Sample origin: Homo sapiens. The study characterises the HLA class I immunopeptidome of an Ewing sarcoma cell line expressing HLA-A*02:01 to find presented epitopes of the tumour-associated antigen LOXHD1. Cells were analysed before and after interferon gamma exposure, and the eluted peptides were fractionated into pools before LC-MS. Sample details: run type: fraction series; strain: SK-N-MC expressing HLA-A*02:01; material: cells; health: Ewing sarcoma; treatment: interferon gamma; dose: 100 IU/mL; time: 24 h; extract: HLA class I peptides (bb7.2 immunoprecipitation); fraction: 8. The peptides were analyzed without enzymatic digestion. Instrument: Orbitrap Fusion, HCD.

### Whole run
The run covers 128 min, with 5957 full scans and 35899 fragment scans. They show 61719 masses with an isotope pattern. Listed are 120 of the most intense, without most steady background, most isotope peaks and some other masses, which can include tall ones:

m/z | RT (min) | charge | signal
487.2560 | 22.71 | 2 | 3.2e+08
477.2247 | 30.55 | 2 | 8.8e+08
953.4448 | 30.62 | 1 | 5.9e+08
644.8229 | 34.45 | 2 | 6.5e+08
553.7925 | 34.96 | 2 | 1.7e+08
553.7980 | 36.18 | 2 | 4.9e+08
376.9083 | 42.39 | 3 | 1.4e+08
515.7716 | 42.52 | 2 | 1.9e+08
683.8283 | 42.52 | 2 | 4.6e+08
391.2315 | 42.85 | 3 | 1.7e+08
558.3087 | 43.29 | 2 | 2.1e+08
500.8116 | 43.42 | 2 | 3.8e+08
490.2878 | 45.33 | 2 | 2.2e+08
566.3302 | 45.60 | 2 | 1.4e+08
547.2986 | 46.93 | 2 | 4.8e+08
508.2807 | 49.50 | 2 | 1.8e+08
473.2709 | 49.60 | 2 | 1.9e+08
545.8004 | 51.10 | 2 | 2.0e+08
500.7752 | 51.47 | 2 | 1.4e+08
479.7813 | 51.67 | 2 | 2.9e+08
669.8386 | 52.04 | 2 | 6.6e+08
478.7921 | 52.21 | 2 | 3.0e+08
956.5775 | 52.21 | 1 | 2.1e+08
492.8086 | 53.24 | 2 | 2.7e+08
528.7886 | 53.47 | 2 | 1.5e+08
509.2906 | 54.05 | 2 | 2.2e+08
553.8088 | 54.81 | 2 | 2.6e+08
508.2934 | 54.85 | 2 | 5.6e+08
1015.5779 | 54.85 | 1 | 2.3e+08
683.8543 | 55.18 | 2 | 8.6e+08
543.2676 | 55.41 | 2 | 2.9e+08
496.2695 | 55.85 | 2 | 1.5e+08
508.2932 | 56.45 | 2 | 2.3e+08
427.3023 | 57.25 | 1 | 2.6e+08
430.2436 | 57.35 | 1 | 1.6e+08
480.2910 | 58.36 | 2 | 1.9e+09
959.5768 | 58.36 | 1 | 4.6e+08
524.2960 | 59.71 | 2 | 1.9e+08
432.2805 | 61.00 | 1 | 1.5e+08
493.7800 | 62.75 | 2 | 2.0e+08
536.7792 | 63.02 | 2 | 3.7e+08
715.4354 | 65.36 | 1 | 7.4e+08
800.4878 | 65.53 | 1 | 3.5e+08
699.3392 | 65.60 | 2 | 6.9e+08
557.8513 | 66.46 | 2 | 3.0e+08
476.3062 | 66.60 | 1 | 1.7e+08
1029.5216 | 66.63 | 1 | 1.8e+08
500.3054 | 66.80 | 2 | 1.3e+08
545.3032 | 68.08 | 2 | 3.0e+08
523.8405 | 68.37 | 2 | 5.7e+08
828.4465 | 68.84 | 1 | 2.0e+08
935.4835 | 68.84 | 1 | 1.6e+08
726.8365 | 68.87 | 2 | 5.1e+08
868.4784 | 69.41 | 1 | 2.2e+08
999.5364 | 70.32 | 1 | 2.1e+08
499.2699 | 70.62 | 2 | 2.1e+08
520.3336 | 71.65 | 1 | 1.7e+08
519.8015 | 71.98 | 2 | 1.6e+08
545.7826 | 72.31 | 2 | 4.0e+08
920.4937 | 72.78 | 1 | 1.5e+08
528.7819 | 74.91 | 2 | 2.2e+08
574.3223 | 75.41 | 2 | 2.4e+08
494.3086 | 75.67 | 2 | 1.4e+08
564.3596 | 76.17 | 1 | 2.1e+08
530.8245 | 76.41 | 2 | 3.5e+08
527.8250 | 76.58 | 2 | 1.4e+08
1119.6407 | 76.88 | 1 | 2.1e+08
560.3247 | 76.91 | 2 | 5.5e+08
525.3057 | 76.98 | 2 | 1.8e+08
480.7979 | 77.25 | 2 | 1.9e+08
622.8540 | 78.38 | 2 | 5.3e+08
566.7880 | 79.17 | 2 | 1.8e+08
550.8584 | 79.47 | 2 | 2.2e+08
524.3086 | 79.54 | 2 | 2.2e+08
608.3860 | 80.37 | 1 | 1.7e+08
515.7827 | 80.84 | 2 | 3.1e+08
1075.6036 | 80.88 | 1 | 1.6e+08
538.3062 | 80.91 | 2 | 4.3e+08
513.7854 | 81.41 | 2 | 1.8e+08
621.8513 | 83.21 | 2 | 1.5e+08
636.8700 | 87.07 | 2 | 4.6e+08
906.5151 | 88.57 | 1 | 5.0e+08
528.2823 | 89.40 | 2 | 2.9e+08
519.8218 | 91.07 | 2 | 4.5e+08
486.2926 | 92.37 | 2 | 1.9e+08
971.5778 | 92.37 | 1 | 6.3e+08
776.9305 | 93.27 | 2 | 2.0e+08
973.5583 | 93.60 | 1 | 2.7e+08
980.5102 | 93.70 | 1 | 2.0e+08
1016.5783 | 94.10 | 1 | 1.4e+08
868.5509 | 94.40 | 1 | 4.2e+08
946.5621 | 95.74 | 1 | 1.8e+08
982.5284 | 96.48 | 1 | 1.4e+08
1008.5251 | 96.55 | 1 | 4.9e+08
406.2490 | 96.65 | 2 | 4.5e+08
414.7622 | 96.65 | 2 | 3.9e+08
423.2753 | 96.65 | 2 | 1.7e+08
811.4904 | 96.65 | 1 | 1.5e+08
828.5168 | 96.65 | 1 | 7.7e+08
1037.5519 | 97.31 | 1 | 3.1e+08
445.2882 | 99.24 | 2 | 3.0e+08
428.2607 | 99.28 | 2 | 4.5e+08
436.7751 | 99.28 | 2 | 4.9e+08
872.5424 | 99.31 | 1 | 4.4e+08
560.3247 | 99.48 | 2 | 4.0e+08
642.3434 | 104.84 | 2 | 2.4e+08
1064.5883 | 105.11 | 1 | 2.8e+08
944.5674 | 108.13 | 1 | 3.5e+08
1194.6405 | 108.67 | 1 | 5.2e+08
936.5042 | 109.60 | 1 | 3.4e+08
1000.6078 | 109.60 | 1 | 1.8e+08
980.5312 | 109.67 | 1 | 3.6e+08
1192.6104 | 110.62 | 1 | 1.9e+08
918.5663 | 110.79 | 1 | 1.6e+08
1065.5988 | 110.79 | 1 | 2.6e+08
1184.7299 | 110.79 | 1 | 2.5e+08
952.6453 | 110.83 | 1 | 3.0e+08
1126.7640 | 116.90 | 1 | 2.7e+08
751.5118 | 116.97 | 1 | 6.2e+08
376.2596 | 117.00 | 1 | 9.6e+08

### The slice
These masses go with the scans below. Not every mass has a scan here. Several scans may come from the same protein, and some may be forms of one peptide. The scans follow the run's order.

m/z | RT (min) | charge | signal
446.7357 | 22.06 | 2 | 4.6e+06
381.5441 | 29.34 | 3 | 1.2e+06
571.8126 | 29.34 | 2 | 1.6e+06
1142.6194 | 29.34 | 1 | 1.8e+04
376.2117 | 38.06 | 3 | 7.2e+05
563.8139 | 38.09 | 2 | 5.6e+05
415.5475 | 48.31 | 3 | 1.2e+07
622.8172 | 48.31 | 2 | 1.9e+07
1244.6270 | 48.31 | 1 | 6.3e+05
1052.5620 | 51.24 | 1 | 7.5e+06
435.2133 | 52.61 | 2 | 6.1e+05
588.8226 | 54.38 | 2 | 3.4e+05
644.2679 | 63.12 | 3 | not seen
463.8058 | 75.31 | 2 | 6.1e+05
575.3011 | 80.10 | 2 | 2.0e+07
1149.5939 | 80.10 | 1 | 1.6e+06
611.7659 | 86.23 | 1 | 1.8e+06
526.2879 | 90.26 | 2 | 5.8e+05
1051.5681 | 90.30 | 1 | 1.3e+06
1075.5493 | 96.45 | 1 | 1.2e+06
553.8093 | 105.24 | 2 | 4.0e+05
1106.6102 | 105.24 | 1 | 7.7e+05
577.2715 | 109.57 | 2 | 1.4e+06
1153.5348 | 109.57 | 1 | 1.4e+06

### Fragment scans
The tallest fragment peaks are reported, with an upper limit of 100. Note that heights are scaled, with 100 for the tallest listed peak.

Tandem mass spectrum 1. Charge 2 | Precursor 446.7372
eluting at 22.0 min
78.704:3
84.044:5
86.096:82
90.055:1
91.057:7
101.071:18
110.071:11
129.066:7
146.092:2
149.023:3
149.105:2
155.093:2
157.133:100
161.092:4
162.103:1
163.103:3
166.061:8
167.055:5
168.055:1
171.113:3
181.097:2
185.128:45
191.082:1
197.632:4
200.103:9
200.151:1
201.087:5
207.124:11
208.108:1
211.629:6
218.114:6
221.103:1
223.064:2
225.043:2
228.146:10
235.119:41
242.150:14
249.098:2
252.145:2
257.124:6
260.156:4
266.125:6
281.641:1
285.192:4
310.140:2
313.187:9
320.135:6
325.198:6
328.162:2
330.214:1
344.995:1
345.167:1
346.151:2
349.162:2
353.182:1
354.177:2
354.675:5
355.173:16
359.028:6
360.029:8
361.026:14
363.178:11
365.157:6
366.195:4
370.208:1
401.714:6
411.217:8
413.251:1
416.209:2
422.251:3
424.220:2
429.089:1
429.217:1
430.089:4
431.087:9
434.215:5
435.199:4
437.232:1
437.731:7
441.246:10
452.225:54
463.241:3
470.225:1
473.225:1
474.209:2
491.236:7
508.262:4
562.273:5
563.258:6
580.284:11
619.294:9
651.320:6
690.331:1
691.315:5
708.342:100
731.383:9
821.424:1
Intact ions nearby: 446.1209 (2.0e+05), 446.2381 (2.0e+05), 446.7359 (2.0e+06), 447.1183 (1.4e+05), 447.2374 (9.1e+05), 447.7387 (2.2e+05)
Peptide call: ALQQPHQA 45% / ALQQHPQA 25%
Matched peaks for the leading candidate: 84.044 = imm. Q-NH3, 86.096 = imm. L/I, 90.055 = y1, 101.071 = imm. Q, 110.071 = imm. H, 157.133 = a2, 185.128 = b2, 200.103 = y2-H2O, 201.087 = y2-NH3, 207.124 = internal PH-CO, 218.114 = y2, 235.119 = internal PH, 242.150 = internal LQ, 257.124 = internal QQ, 266.125 = internal HQ, 285.192 = a3, 313.187 = b3, 354.177 = internal QQP, 354.675 = y6++, 355.173 = y3, 363.178 = internal QPH, 370.208 = internal LQQ, 411.217 = y7++, 413.251 = a4, 424.220 = b4-NH3, 434.215 = y4-H2O, 435.199 = y4-NH3, 437.731 = precursor-H2O++, 441.246 = b4, 452.225 = y4, 491.236 = internal QQPH, 563.258 = y5-NH3, 580.284 = y5, 691.315 = y6-NH3, 708.342 = y6, 821.424 = y7

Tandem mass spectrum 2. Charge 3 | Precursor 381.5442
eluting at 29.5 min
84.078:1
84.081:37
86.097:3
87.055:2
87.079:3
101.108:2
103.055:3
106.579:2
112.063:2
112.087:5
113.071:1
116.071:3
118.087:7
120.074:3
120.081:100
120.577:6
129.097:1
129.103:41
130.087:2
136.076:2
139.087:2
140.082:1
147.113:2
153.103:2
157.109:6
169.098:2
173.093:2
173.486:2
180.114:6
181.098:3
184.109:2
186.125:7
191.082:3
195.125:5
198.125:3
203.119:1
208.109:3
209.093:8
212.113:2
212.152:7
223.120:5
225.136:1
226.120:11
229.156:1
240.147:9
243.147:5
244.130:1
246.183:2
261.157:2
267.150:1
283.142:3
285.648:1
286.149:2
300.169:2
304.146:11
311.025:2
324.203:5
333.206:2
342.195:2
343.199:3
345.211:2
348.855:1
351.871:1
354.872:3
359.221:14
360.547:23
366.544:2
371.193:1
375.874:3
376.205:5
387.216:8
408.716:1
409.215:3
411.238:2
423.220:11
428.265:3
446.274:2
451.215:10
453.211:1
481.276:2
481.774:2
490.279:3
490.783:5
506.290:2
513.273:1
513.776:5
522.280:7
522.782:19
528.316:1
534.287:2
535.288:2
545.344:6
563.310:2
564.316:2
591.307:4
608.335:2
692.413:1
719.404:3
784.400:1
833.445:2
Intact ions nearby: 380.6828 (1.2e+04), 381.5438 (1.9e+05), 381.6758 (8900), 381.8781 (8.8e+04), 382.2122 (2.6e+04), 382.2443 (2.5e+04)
Peptide call: RM[Oxidation]FFGKNKV 99%
Protein: mRNA turnover protein 4 homolog (MRTO4, Q9UKD2)
Matched peaks: 84.081 = imm. K-NH3, 87.055 = imm. N, 101.108 = imm. K, 112.087 = imm. R-NH3, 118.087 = y1, 120.081 = imm. F, 229.156 = y2-NH3, 240.147 = b2-CH4SO, 246.183 = y2, 300.169 = internal GKN, 304.146 = b2, 343.199 = y3-NH3, 375.874 = precursor-NH3+++, 387.216 = b3-CH4SO, 423.220 = a3, 428.265 = internal GKNK, 451.215 = b3, 513.273 = b8++, 528.316 = y5-NH3, 534.287 = b4-CH4SO, 545.344 = y5, 591.307 = b5-CH4SO, 692.413 = y6, 719.404 = b6-CH4SO, 833.445 = b7-CH4SO

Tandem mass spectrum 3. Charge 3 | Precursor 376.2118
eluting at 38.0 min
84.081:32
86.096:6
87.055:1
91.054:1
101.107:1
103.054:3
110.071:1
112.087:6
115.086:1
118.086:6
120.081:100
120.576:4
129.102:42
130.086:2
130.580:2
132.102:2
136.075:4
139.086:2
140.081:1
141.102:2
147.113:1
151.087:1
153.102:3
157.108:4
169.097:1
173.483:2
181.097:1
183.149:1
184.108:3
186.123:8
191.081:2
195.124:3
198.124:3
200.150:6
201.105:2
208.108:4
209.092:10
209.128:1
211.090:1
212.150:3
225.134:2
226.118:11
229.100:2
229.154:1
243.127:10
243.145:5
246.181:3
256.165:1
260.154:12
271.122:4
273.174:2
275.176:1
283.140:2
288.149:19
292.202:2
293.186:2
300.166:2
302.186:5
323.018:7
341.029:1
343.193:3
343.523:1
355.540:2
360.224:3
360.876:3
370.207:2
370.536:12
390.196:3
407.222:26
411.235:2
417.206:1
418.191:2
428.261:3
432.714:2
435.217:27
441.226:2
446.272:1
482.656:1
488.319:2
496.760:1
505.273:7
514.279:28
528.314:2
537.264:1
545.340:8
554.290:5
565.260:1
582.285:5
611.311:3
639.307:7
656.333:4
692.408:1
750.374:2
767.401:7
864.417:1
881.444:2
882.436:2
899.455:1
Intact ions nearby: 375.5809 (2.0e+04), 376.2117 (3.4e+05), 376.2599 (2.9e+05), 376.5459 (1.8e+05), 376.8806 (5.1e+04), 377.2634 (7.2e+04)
Compared with scan 2, the neutral mass is about 16.00 Da lighter. Recurring here: scan 2's y1, y2, y5 and y6. Moved by the same mass, divided by the ion's charge: scan 2's b2 to 288.149, b3 to 435.217, b8++ to 505.273.
Peptide call: RMFFGKNKV 99%
Protein: mRNA turnover protein 4 homolog (MRTO4, Q9UKD2)
Matched peaks: 84.081 = imm. K-NH3, 87.055 = imm. N, 101.107 = imm. K, 112.087 = imm. R-NH3, 118.086 = y1, 120.081 = imm. F, 186.123 = internal GK, 229.154 = y2-NH3, 243.145 = internal KN, 246.181 = y2, 260.154 = a2, 271.122 = b2-NH3, 273.174 = y5++, 288.149 = b2, 300.166 = internal GKN, 360.224 = y3, 370.207 = precursor-H2O+++, 370.536 = precursor-NH3+++, 407.222 = a3, 417.206 = b3-H2O, 418.191 = b3-NH3, 428.261 = internal GKNK, 432.714 = b7-NH3++, 435.217 = b3, 441.226 = b7++, 488.319 = y4, 496.760 = b8-NH3++, 505.273 = b8++, 528.314 = y5-NH3, 545.340 = y5, 554.290 = a4, 565.260 = b4-NH3, 582.285 = b4, 611.311 = a5, 639.307 = b5, 692.408 = y6, 750.374 = b6-NH3, 767.401 = b6, 864.417 = b7-NH3, 881.444 = b7

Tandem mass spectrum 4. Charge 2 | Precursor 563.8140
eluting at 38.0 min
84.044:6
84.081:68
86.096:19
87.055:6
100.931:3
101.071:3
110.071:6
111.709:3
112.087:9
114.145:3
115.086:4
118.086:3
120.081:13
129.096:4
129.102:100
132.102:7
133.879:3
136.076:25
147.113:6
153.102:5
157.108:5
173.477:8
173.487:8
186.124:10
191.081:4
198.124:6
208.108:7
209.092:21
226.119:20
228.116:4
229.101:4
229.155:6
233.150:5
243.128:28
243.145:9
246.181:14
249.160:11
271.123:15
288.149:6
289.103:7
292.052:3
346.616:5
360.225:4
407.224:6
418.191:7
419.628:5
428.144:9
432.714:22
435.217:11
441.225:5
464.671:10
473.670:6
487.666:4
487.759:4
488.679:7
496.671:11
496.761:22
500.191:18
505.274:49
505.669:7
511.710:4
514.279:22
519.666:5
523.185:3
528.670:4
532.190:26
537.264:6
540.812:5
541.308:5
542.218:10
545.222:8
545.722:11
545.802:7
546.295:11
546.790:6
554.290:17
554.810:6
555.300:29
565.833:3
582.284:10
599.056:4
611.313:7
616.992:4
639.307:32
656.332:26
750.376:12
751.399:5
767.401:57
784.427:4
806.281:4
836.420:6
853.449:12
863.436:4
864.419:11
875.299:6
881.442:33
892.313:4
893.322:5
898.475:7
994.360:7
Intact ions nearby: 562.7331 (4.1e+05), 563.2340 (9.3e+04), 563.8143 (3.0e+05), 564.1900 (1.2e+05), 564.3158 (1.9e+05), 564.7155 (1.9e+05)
Same neutral mass as scan 3, in a different charge state and at about the same time. The peaks in common include scan 3's b5, b6, b7, b7++, b8++, y1, y2 and y3.
Peptide call: RMFFGKNKV 99%
Protein: mRNA turnover protein 4 homolog (MRTO4, Q9UKD2)
Matched peaks: 84.081 = imm. K-NH3, 87.055 = imm. N, 112.087 = imm. R-NH3, 118.086 = y1, 120.081 = imm. F, 229.155 = y2-NH3, 246.181 = y2, 271.123 = b2-NH3, 288.149 = b2, 360.225 = y3, 407.224 = a3, 418.191 = b3-NH3, 432.714 = b7-NH3++, 435.217 = b3, 441.225 = b7++, 496.761 = b8-NH3++, 505.274 = b8++, 554.290 = a4, 554.810 = precursor-H2O++, 555.300 = precursor-NH3++, 582.284 = b4, 611.313 = a5, 639.307 = b5, 750.376 = b6-NH3, 767.401 = b6, 853.449 = a7, 863.436 = b7-H2O, 864.419 = b7-NH3, 881.442 = b7

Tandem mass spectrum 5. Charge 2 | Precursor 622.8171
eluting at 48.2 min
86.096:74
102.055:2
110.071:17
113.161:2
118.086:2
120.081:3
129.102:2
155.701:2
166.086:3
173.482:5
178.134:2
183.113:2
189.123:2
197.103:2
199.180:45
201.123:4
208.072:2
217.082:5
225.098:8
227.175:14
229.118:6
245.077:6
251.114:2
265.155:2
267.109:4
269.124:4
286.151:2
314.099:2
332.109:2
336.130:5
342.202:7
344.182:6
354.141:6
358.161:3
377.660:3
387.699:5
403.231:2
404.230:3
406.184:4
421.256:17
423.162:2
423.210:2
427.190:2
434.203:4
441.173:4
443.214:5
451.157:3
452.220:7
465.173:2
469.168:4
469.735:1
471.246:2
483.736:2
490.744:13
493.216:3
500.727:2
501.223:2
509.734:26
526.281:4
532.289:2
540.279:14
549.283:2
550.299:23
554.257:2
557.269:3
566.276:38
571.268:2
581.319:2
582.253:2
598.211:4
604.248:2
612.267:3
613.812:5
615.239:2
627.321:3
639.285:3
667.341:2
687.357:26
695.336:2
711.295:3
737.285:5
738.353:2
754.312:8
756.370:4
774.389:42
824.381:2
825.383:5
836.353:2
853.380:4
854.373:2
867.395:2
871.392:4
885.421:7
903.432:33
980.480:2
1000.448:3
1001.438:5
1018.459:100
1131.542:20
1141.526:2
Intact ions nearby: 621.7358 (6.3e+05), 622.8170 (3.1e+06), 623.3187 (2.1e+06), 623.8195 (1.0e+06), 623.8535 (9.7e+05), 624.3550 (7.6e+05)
Peptide call: ILDESHERVF 99%
Protein: U6 snRNA-associated Sm-like protein LSm8 (LSM8, O95777)
Matched peaks: 86.096 = imm. L/I, 102.055 = imm. E, 110.071 = imm. H, 120.081 = imm. F, 166.086 = y1, 197.103 = internal SH-CO, 199.180 = a2, 201.123 = internal LD-CO, 217.082 = internal ES, 225.098 = internal SH, 227.175 = b2, 229.118 = internal LD, 245.077 = internal DE, 265.155 = y2, 267.109 = internal HE, 286.151 = internal ER, 314.099 = internal DES-H2O, 332.109 = internal DES, 336.130 = internal ESH-H2O, 342.202 = b3, 344.182 = y5++, 354.141 = internal ESH, 358.161 = internal LDE, 387.699 = y6++, 404.230 = y3-NH3, 421.256 = y3, 423.210 = internal HER, 443.214 = y7-H2O++, 452.220 = y7++, 469.168 = internal DESH, 471.246 = b4, 490.744 = b8++, 500.727 = y8-H2O++, 501.223 = y8-NH3++, 509.734 = y8++, 532.289 = y4-H2O, 540.279 = b9++, 550.299 = y4, 557.269 = y9-H2O++, 566.276 = y9++, 613.812 = precursor-H2O++, 667.341 = a6, 687.357 = y5, 695.336 = b6, 774.389 = y6, 824.381 = b7, 885.421 = y7-H2O, 903.432 = y7, 980.480 = b8, 1000.448 = y8-H2O, 1001.438 = y8-NH3, 1018.459 = y8, 1131.542 = y9

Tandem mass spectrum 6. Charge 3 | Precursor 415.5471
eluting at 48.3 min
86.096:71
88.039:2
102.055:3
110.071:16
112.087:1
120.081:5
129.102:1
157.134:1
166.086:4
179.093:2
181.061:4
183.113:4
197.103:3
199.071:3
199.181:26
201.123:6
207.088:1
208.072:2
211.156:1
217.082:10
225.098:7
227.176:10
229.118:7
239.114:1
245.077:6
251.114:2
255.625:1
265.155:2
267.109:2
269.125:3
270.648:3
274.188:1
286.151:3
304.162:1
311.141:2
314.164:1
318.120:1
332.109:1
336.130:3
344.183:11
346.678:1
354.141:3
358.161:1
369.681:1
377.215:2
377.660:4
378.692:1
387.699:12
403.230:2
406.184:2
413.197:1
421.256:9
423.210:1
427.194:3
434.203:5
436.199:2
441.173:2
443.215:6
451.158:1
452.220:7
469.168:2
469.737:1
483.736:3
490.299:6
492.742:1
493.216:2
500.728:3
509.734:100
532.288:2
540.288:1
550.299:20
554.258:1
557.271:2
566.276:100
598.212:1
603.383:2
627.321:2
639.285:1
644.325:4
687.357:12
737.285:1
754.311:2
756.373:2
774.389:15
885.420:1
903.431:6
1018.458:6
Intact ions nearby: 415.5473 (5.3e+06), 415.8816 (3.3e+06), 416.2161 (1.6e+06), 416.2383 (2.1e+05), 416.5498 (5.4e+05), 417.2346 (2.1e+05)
The same neutral mass as scan 5, at another charge and at about the same time. Shared peaks include that scan's y5++, y6, y6++, y7, y7++, y8, y8++ and y9++.
Peptide call: ILDESHERVF 99%
Protein: U6 snRNA-associated Sm-like protein LSm8 (LSM8, O95777)
Matched peaks: 86.096 = imm. L/I, 88.039 = imm. D, 102.055 = imm. E, 110.071 = imm. H, 112.087 = imm. R-NH3, 120.081 = imm. F, 166.086 = y1, 197.103 = internal SH-CO, 199.071 = internal ES-H2O, 199.181 = a2, 201.123 = internal LD-CO, 207.088 = internal SH-H2O, 217.082 = internal ES, 225.098 = internal SH, 227.176 = b2, 229.118 = internal LD, 239.114 = internal HE-CO, 245.077 = internal DE, 265.155 = y2, 267.109 = internal HE, 286.151 = internal ER, 332.109 = internal DES, 336.130 = internal ESH-H2O, 344.183 = y5++, 354.141 = internal ESH, 358.161 = internal LDE, 378.692 = y6-H2O++, 387.699 = y6++, 421.256 = y3, 423.210 = internal HER, 443.215 = y7-H2O++, 452.220 = y7++, 469.168 = internal DESH, 500.728 = y8-H2O++, 509.734 = y8++, 532.288 = y4-H2O, 550.299 = y4, 557.271 = y9-H2O++, 566.276 = y9++, 687.357 = y5, 756.373 = y6-H2O, 774.389 = y6, 885.420 = y7-H2O, 903.431 = y7, 1018.458 = y8

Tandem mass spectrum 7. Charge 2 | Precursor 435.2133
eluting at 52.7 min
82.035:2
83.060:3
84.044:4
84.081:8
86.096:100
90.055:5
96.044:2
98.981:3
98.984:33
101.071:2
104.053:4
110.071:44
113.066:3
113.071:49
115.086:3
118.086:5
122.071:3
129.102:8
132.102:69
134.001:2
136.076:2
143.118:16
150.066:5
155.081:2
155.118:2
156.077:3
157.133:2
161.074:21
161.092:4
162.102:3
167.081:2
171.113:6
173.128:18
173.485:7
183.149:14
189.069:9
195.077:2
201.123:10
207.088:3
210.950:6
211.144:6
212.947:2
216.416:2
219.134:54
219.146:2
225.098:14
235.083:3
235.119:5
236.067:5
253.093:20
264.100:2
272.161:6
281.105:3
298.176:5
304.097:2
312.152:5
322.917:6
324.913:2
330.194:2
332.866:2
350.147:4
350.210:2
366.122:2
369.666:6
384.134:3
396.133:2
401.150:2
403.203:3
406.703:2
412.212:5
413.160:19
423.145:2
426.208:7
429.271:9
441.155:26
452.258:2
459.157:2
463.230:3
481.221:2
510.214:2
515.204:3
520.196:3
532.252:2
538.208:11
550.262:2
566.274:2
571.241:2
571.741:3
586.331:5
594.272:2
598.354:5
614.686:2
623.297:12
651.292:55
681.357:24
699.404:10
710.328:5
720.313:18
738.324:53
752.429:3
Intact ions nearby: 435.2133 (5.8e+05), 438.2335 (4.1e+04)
Peptide call: GMDHPISL 99%
Protein: RNA-binding motif, single-stranded-interacting protein 2 (RBMS2, Q15434)
Matched peaks: 86.096 = imm. L/I, 104.053 = imm. M, 110.071 = imm. H, 132.102 = y1, 161.074 = a2, 183.149 = internal PI-CO, 189.069 = b2, 201.123 = y2-H2O, 211.144 = internal PI, 219.134 = y2, 225.098 = internal DH-CO, 235.119 = internal HP, 253.093 = internal DH, 298.176 = internal PIS, 304.097 = b3, 350.147 = internal DHP, 369.666 = b7++, 384.134 = internal MDH, 406.703 = y7++, 413.160 = a4, 423.145 = b4-H2O, 426.208 = precursor-H2O++, 429.271 = y4, 441.155 = b4, 463.230 = internal DHPI, 510.214 = a5, 520.196 = b5-H2O, 538.208 = b5, 623.297 = a6, 651.292 = b6, 681.357 = y6, 710.328 = a7, 720.313 = b7-H2O, 738.324 = b7

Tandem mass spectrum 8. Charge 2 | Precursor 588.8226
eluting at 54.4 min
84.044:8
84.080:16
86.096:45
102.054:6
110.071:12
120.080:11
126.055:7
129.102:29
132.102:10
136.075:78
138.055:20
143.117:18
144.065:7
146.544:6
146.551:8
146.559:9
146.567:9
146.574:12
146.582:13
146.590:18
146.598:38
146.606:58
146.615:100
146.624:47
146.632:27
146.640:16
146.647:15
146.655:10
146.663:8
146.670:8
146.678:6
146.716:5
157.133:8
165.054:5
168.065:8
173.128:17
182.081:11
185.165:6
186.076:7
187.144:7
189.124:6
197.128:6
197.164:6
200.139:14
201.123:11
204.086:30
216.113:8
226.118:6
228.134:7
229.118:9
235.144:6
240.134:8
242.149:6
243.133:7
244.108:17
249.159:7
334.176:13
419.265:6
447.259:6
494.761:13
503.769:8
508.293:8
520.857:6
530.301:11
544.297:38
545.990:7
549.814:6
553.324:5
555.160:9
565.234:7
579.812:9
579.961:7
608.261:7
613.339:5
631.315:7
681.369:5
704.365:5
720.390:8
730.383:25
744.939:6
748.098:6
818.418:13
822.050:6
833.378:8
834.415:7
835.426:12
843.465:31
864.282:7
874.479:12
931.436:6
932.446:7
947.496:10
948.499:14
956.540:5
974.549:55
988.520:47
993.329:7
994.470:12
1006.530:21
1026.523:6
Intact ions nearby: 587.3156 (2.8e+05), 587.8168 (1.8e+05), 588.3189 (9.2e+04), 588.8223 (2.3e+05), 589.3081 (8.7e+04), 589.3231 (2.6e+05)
Peptide call: GLYIVRGDNVA 99%
Protein: U6 snRNA-associated Sm-like protein LSm8 (LSM8, O95777)
Matched peaks: 86.096 = imm. L/I, 136.075 = imm. Y, 143.117 = a2, 189.124 = y2, 334.176 = b3, 419.265 = a4, 447.259 = b4, 494.761 = b9++, 503.769 = y9++, 544.297 = b10++, 579.812 = precursor-H2O++, 631.315 = y6, 730.383 = y7, 843.465 = y8, 874.479 = b8, 988.520 = b9, 1006.530 = y9

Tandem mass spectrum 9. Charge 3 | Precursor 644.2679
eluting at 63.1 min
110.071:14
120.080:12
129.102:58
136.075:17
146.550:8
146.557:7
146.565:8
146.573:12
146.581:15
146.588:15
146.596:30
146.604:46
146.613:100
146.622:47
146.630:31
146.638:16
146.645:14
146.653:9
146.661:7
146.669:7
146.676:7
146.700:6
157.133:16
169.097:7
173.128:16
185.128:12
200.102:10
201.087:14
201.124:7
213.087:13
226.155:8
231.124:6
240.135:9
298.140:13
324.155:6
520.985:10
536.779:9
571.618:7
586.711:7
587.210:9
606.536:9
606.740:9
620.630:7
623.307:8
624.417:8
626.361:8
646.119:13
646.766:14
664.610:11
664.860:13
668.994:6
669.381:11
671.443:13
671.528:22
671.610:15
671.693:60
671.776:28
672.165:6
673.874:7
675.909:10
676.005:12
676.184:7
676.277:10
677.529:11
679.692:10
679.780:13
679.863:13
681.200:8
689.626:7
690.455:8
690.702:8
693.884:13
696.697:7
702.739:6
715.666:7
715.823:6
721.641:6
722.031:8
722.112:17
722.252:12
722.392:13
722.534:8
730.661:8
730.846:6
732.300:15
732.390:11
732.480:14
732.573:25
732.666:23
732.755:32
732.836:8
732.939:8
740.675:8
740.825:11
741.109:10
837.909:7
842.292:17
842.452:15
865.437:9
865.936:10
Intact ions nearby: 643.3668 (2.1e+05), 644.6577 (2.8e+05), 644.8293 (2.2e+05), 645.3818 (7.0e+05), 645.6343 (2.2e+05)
Peptide call: no reliable match

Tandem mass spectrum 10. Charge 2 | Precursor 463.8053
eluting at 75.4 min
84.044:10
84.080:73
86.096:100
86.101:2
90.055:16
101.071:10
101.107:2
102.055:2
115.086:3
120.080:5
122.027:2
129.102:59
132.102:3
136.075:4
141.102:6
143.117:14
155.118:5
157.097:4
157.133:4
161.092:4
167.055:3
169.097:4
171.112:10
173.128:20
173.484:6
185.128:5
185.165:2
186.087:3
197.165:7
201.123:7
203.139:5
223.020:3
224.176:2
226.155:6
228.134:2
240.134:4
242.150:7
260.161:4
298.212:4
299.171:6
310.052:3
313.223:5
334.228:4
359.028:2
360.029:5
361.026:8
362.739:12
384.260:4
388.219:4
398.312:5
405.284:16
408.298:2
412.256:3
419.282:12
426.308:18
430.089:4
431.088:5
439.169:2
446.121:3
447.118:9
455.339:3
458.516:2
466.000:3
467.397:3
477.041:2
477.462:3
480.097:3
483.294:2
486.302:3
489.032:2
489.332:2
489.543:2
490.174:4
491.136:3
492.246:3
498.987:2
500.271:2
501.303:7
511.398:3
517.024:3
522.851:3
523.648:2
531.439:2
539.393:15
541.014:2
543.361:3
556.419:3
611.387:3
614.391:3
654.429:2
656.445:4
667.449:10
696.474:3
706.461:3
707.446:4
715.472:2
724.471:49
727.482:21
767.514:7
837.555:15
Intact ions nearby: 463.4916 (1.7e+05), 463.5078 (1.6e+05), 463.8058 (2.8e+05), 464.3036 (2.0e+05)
Peptide call: KAILQLGLA 90% / KAILLQGLA 10%
Protein: TBC1 domain family member 8B (TBC1D8B, Q0IIM8)
Matched peaks for the leading candidate: 84.044 = imm. Q-NH3, 84.080 = imm. K-NH3, 86.096 = imm. L/I, 90.055 = y1, 101.071 = imm. Q, 101.107 = a1, 185.128 = y2-H2O, 203.139 = y2, 242.150 = y3-H2O, 260.161 = y3, 298.212 = internal AIL, 299.171 = internal QLG, 313.223 = b3, 334.228 = b6++, 362.739 = b7++, 398.312 = a4, 408.298 = b4-H2O, 412.256 = internal LQLG, 419.282 = b8++, 426.308 = b4, 501.303 = y5, 614.391 = y6, 667.449 = b6, 696.474 = a7, 706.461 = b7-H2O, 707.446 = b7-NH3, 724.471 = b7, 837.555 = b8

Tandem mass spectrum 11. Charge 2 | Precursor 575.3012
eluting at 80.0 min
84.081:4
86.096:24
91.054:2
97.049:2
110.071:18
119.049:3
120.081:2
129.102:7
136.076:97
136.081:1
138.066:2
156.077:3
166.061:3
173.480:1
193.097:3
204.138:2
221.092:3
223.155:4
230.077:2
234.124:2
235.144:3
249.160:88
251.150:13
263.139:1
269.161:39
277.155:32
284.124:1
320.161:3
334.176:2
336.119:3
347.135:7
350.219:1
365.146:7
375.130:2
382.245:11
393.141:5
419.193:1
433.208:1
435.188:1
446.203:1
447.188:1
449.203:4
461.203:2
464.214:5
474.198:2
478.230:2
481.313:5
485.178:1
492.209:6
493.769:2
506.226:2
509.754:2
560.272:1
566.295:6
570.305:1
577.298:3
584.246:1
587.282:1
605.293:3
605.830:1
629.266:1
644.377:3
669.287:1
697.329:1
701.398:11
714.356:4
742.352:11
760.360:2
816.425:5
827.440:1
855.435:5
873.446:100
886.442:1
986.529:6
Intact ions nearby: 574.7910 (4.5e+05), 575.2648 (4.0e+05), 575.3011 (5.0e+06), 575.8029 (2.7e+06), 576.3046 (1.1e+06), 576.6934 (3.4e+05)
Peptide call: YIGDGYVIHL 99%
Protein: Phospholipase A and acyltransferase 4 (PLAAT4, Q9UL19)
Matched peaks: 86.096 = imm. L/I, 110.071 = imm. H, 136.076 = imm. Y, 193.097 = internal GY-CO, 221.092 = internal GY, 230.077 = internal GDG, 235.144 = internal YV-CO, 249.160 = a2, 251.150 = y2-H2O, 263.139 = internal YV, 269.161 = y2, 277.155 = b2, 320.161 = internal GYV, 334.176 = b3, 336.119 = internal DGY, 350.219 = internal VIH, 382.245 = y3, 393.141 = internal GDGY, 435.188 = internal DGYV, 449.203 = b4, 478.230 = a5, 481.313 = y4, 493.769 = y9++, 506.226 = b5, 509.754 = b9++, 566.295 = precursor-H2O++, 644.377 = y5, 669.287 = b6, 701.398 = y6, 816.425 = y7, 855.435 = y8-H2O, 873.446 = y8, 986.529 = y9

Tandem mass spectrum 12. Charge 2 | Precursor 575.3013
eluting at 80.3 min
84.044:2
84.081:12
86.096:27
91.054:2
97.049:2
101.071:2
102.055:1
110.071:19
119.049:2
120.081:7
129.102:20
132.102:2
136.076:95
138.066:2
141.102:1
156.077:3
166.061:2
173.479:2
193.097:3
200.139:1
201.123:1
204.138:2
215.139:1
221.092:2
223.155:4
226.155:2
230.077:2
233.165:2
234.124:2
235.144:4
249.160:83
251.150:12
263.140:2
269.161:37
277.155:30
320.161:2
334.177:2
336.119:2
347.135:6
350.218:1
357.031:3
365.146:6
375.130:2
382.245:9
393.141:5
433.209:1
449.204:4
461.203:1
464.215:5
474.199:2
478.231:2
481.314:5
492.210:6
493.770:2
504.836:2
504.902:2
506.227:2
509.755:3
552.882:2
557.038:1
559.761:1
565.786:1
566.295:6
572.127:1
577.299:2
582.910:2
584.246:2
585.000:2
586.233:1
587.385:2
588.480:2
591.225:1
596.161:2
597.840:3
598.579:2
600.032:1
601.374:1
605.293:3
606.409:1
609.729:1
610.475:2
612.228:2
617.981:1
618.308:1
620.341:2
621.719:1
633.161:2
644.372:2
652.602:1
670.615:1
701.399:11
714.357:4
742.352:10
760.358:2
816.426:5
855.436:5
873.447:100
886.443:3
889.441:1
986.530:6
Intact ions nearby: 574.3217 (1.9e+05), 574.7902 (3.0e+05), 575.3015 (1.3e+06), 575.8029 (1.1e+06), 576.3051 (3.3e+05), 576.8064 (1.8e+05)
The same precursor as scan 11 and at about the same time. Shared peaks include that scan's y3, y4, y5, y6, y7, y8, y9 and y9++.
Peptide call: YIGDGYVIHL 99%
Protein: Phospholipase A and acyltransferase 4 (PLAAT4, Q9UL19)
Matched peaks: 86.096 = imm. L/I, 110.071 = imm. H, 132.102 = y1, 136.076 = imm. Y, 193.097 = internal GY-CO, 221.092 = internal GY, 230.077 = internal GDG, 235.144 = internal YV-CO, 249.160 = a2, 251.150 = y2-H2O, 263.140 = internal YV, 269.161 = y2, 277.155 = b2, 320.161 = internal GYV, 334.177 = b3, 336.119 = internal DGY, 350.218 = internal VIH, 382.245 = y3, 393.141 = internal GDGY, 449.204 = b4, 478.231 = a5, 481.314 = y4, 493.770 = y9++, 506.227 = b5, 509.755 = b9++, 566.295 = precursor-H2O++, 644.372 = y5, 701.399 = y6, 816.426 = y7, 855.436 = y8-H2O, 873.447 = y8, 986.530 = y9

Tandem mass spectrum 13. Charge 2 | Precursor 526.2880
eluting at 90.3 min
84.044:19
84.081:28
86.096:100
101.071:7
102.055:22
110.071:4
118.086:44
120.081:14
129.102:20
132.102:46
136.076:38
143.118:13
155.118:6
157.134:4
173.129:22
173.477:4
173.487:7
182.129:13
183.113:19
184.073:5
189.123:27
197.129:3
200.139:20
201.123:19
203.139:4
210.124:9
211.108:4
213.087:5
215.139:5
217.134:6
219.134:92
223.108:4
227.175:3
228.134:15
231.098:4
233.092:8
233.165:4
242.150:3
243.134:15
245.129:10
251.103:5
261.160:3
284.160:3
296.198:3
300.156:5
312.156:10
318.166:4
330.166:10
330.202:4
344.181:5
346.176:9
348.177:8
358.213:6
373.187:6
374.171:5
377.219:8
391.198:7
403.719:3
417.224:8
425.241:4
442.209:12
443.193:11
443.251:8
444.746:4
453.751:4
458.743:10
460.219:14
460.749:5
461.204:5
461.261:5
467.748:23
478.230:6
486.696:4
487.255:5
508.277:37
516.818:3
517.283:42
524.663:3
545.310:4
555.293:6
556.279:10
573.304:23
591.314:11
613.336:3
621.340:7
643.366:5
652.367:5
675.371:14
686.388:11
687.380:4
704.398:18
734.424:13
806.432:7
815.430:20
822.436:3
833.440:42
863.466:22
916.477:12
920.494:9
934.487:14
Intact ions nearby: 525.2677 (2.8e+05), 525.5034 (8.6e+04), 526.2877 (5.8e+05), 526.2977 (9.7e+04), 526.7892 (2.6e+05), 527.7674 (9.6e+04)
Peptide call: QVYSILETV 99%
Protein: Protein MMS22-like (MMS22L, Q6ZRQ5)
Matched peaks: 84.044 = imm. E-H2O, 86.096 = imm. L/I, 101.071 = a1, 102.055 = imm. E, 118.086 = y1, 136.076 = imm. Y, 200.139 = a2, 201.123 = y2-H2O, 210.124 = b2-H2O, 211.108 = b2-NH3, 213.087 = internal ET-H2O, 215.139 = internal LE-CO, 219.134 = y2, 223.108 = internal YS-CO, 227.175 = internal IL, 228.134 = b2, 231.098 = internal ET, 233.092 = internal YS-H2O, 243.134 = internal LE, 251.103 = internal YS, 330.166 = y3-H2O, 344.181 = internal LET, 348.177 = y3, 373.187 = b3-H2O, 374.171 = b3-NH3, 391.198 = b3, 443.251 = y4-H2O, 460.219 = b4-H2O, 461.204 = b4-NH3, 461.261 = y4, 478.230 = b4, 517.283 = precursor-H2O++, 573.304 = b5-H2O, 591.314 = b5, 643.366 = y6-H2O, 686.388 = b6-H2O, 704.398 = b6, 806.432 = y7-H2O, 815.430 = b7-H2O, 833.440 = b7, 916.477 = b8-H2O, 934.487 = b8

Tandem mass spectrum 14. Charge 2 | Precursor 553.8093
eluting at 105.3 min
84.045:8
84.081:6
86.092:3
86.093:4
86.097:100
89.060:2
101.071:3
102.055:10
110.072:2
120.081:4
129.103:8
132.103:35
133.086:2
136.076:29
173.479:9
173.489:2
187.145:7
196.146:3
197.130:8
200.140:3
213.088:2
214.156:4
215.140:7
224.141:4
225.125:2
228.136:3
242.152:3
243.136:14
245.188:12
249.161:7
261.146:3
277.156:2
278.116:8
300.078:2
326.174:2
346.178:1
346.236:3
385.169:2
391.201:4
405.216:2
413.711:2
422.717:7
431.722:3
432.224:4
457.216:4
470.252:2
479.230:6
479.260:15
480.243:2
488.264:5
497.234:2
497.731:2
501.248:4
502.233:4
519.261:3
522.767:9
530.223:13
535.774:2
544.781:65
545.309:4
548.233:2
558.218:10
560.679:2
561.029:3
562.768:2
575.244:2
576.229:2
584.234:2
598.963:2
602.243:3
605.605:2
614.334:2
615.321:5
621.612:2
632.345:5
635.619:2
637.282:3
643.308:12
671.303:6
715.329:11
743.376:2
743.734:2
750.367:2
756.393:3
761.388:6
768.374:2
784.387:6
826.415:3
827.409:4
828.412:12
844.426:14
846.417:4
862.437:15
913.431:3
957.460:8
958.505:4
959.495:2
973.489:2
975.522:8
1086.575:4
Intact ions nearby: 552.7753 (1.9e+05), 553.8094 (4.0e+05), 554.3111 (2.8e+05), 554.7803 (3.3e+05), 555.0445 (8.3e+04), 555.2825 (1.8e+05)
Peptide call: QLYNLETLL 99%
Protein: Protein MMS22-like (MMS22L, Q6ZRQ5)
Matched peaks: 84.045 = imm. E-H2O, 86.097 = imm. L/I, 101.071 = a1, 102.055 = imm. E, 132.103 = y1, 136.076 = imm. Y, 187.145 = internal TL-CO, 197.130 = internal TL-H2O, 200.140 = internal NL-CO, 214.156 = a2, 215.140 = internal TL, 224.141 = b2-H2O, 225.125 = b2-NH3, 228.136 = internal NL, 242.152 = b2, 243.136 = internal LE, 245.188 = y2, 249.161 = internal LY-CO, 277.156 = internal LY, 278.116 = internal YN, 346.236 = y3, 391.201 = internal LYN, 405.216 = b3, 501.248 = b4-H2O, 502.233 = b4-NH3, 519.261 = b4, 614.334 = b5-H2O, 615.321 = b5-NH3, 632.345 = b5, 743.376 = b6-H2O, 761.388 = b6, 844.426 = b7-H2O, 862.437 = b7, 975.522 = b8

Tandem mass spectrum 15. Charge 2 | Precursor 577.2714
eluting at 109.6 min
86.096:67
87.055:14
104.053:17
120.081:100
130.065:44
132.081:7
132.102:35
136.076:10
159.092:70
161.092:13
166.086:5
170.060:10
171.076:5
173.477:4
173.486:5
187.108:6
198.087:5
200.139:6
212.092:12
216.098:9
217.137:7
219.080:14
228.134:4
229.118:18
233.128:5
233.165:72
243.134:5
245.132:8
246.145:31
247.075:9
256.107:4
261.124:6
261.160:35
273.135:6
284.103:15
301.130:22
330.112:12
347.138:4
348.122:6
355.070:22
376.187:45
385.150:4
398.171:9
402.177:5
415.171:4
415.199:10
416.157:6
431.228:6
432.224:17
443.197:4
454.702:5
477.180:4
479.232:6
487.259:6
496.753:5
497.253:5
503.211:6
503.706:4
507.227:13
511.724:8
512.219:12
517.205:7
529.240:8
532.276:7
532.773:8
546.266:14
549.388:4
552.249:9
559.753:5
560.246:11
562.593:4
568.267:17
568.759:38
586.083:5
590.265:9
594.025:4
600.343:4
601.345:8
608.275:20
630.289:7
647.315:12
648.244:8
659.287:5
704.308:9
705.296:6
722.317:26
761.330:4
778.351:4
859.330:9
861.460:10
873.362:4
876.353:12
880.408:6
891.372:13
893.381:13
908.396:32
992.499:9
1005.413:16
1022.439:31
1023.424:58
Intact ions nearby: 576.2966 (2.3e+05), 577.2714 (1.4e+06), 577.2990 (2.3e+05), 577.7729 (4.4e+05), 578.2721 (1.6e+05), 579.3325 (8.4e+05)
Peptide call: FLDMTNWNL 99%
Protein: Protein ILRUN (ILRUN, Q9H6K1)
Matched peaks: 86.096 = imm. L/I, 87.055 = imm. N, 104.053 = imm. M, 120.081 = imm. F, 132.102 = y1, 159.092 = imm. W, 198.087 = internal TN-H2O, 216.098 = internal TN, 219.080 = internal DM-CO, 228.134 = y2-H2O, 229.118 = y2-NH3, 233.165 = a2, 246.145 = y2, 247.075 = internal DM, 261.160 = b2, 273.135 = internal NW-CO, 301.130 = internal NW, 330.112 = internal DMT-H2O, 347.138 = internal MTN, 348.122 = internal DMT, 376.187 = b3, 402.177 = internal TNW, 415.171 = internal NWN, 415.199 = y3-NH3, 432.224 = y3, 479.232 = a4, 507.227 = b4, 529.240 = y4-NH3, 546.266 = y4, 568.267 = precursor-H2O++, 568.759 = precursor-NH3++, 590.265 = b5-H2O, 608.275 = b5, 630.289 = y5-NH3, 647.315 = y5, 704.308 = b6-H2O, 705.296 = b6-NH3, 722.317 = b6, 761.330 = y6-NH3, 778.351 = y6, 876.353 = y7-NH3, 891.372 = b7-NH3, 893.381 = y7, 908.396 = b7, 1005.413 = b8-NH3, 1022.439 = b8

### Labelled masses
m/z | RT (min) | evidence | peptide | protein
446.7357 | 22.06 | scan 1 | ALQQPHQA (only a guess) | -
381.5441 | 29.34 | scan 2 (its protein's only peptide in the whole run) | RM[Oxidation]FFGKNKV | MRTO4 (rests on one peptide)
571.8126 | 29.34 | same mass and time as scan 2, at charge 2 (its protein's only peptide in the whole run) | RM[Oxidation]FFGKNKV | MRTO4 (rests on one peptide)
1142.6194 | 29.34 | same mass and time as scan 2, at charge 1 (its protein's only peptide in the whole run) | RM[Oxidation]FFGKNKV | MRTO4 (rests on one peptide)
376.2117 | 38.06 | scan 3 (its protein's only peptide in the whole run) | RMFFGKNKV | MRTO4 (rests on one peptide)
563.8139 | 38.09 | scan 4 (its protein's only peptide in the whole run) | RMFFGKNKV | MRTO4 (rests on one peptide)
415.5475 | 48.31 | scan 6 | ILDESHERVF | LSM8
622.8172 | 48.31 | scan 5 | ILDESHERVF | LSM8
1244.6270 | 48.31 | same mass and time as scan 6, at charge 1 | ILDESHERVF | LSM8
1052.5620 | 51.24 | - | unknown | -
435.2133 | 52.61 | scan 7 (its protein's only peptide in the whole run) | GMDHPISL | RBMS2 (rests on one peptide)
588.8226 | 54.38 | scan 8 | GLYIVRGDNVA | LSM8
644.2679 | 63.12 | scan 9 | unknown | -
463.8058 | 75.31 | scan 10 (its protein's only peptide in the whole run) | KAILQLGLA | TBC1D8B (rests on one peptide)
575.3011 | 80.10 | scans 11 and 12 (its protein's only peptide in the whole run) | YIGDGYVIHL | PLAAT4 (rests on one peptide)
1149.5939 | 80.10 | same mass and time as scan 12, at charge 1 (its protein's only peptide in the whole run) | YIGDGYVIHL | PLAAT4 (rests on one peptide)
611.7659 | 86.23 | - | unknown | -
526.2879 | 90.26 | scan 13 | QVYSILETV | MMS22L
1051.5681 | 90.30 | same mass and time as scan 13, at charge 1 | QVYSILETV | MMS22L
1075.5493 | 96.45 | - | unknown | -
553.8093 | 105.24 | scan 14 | QLYNLETLL | MMS22L
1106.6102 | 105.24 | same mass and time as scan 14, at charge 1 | QLYNLETLL | MMS22L
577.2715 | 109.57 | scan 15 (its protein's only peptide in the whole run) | FLDMTNWNL | ILRUN (rests on one peptide)
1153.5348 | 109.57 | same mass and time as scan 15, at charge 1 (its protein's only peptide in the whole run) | FLDMTNWNL | ILRUN (rests on one peptide)

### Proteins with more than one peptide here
- Scans 5, 6 and 8: 2 peptides of U6 snRNA-associated Sm-like protein LSm8 (LSM8, O95777). These scans cover residues 37-46 and 58-68 of its 96 residues.
- Scans 13 and 14: 2 peptides of Protein MMS22-like (MMS22L, Q6ZRQ5). These scans cover residues 99-107 and 1174-1182 of its 1243 residues.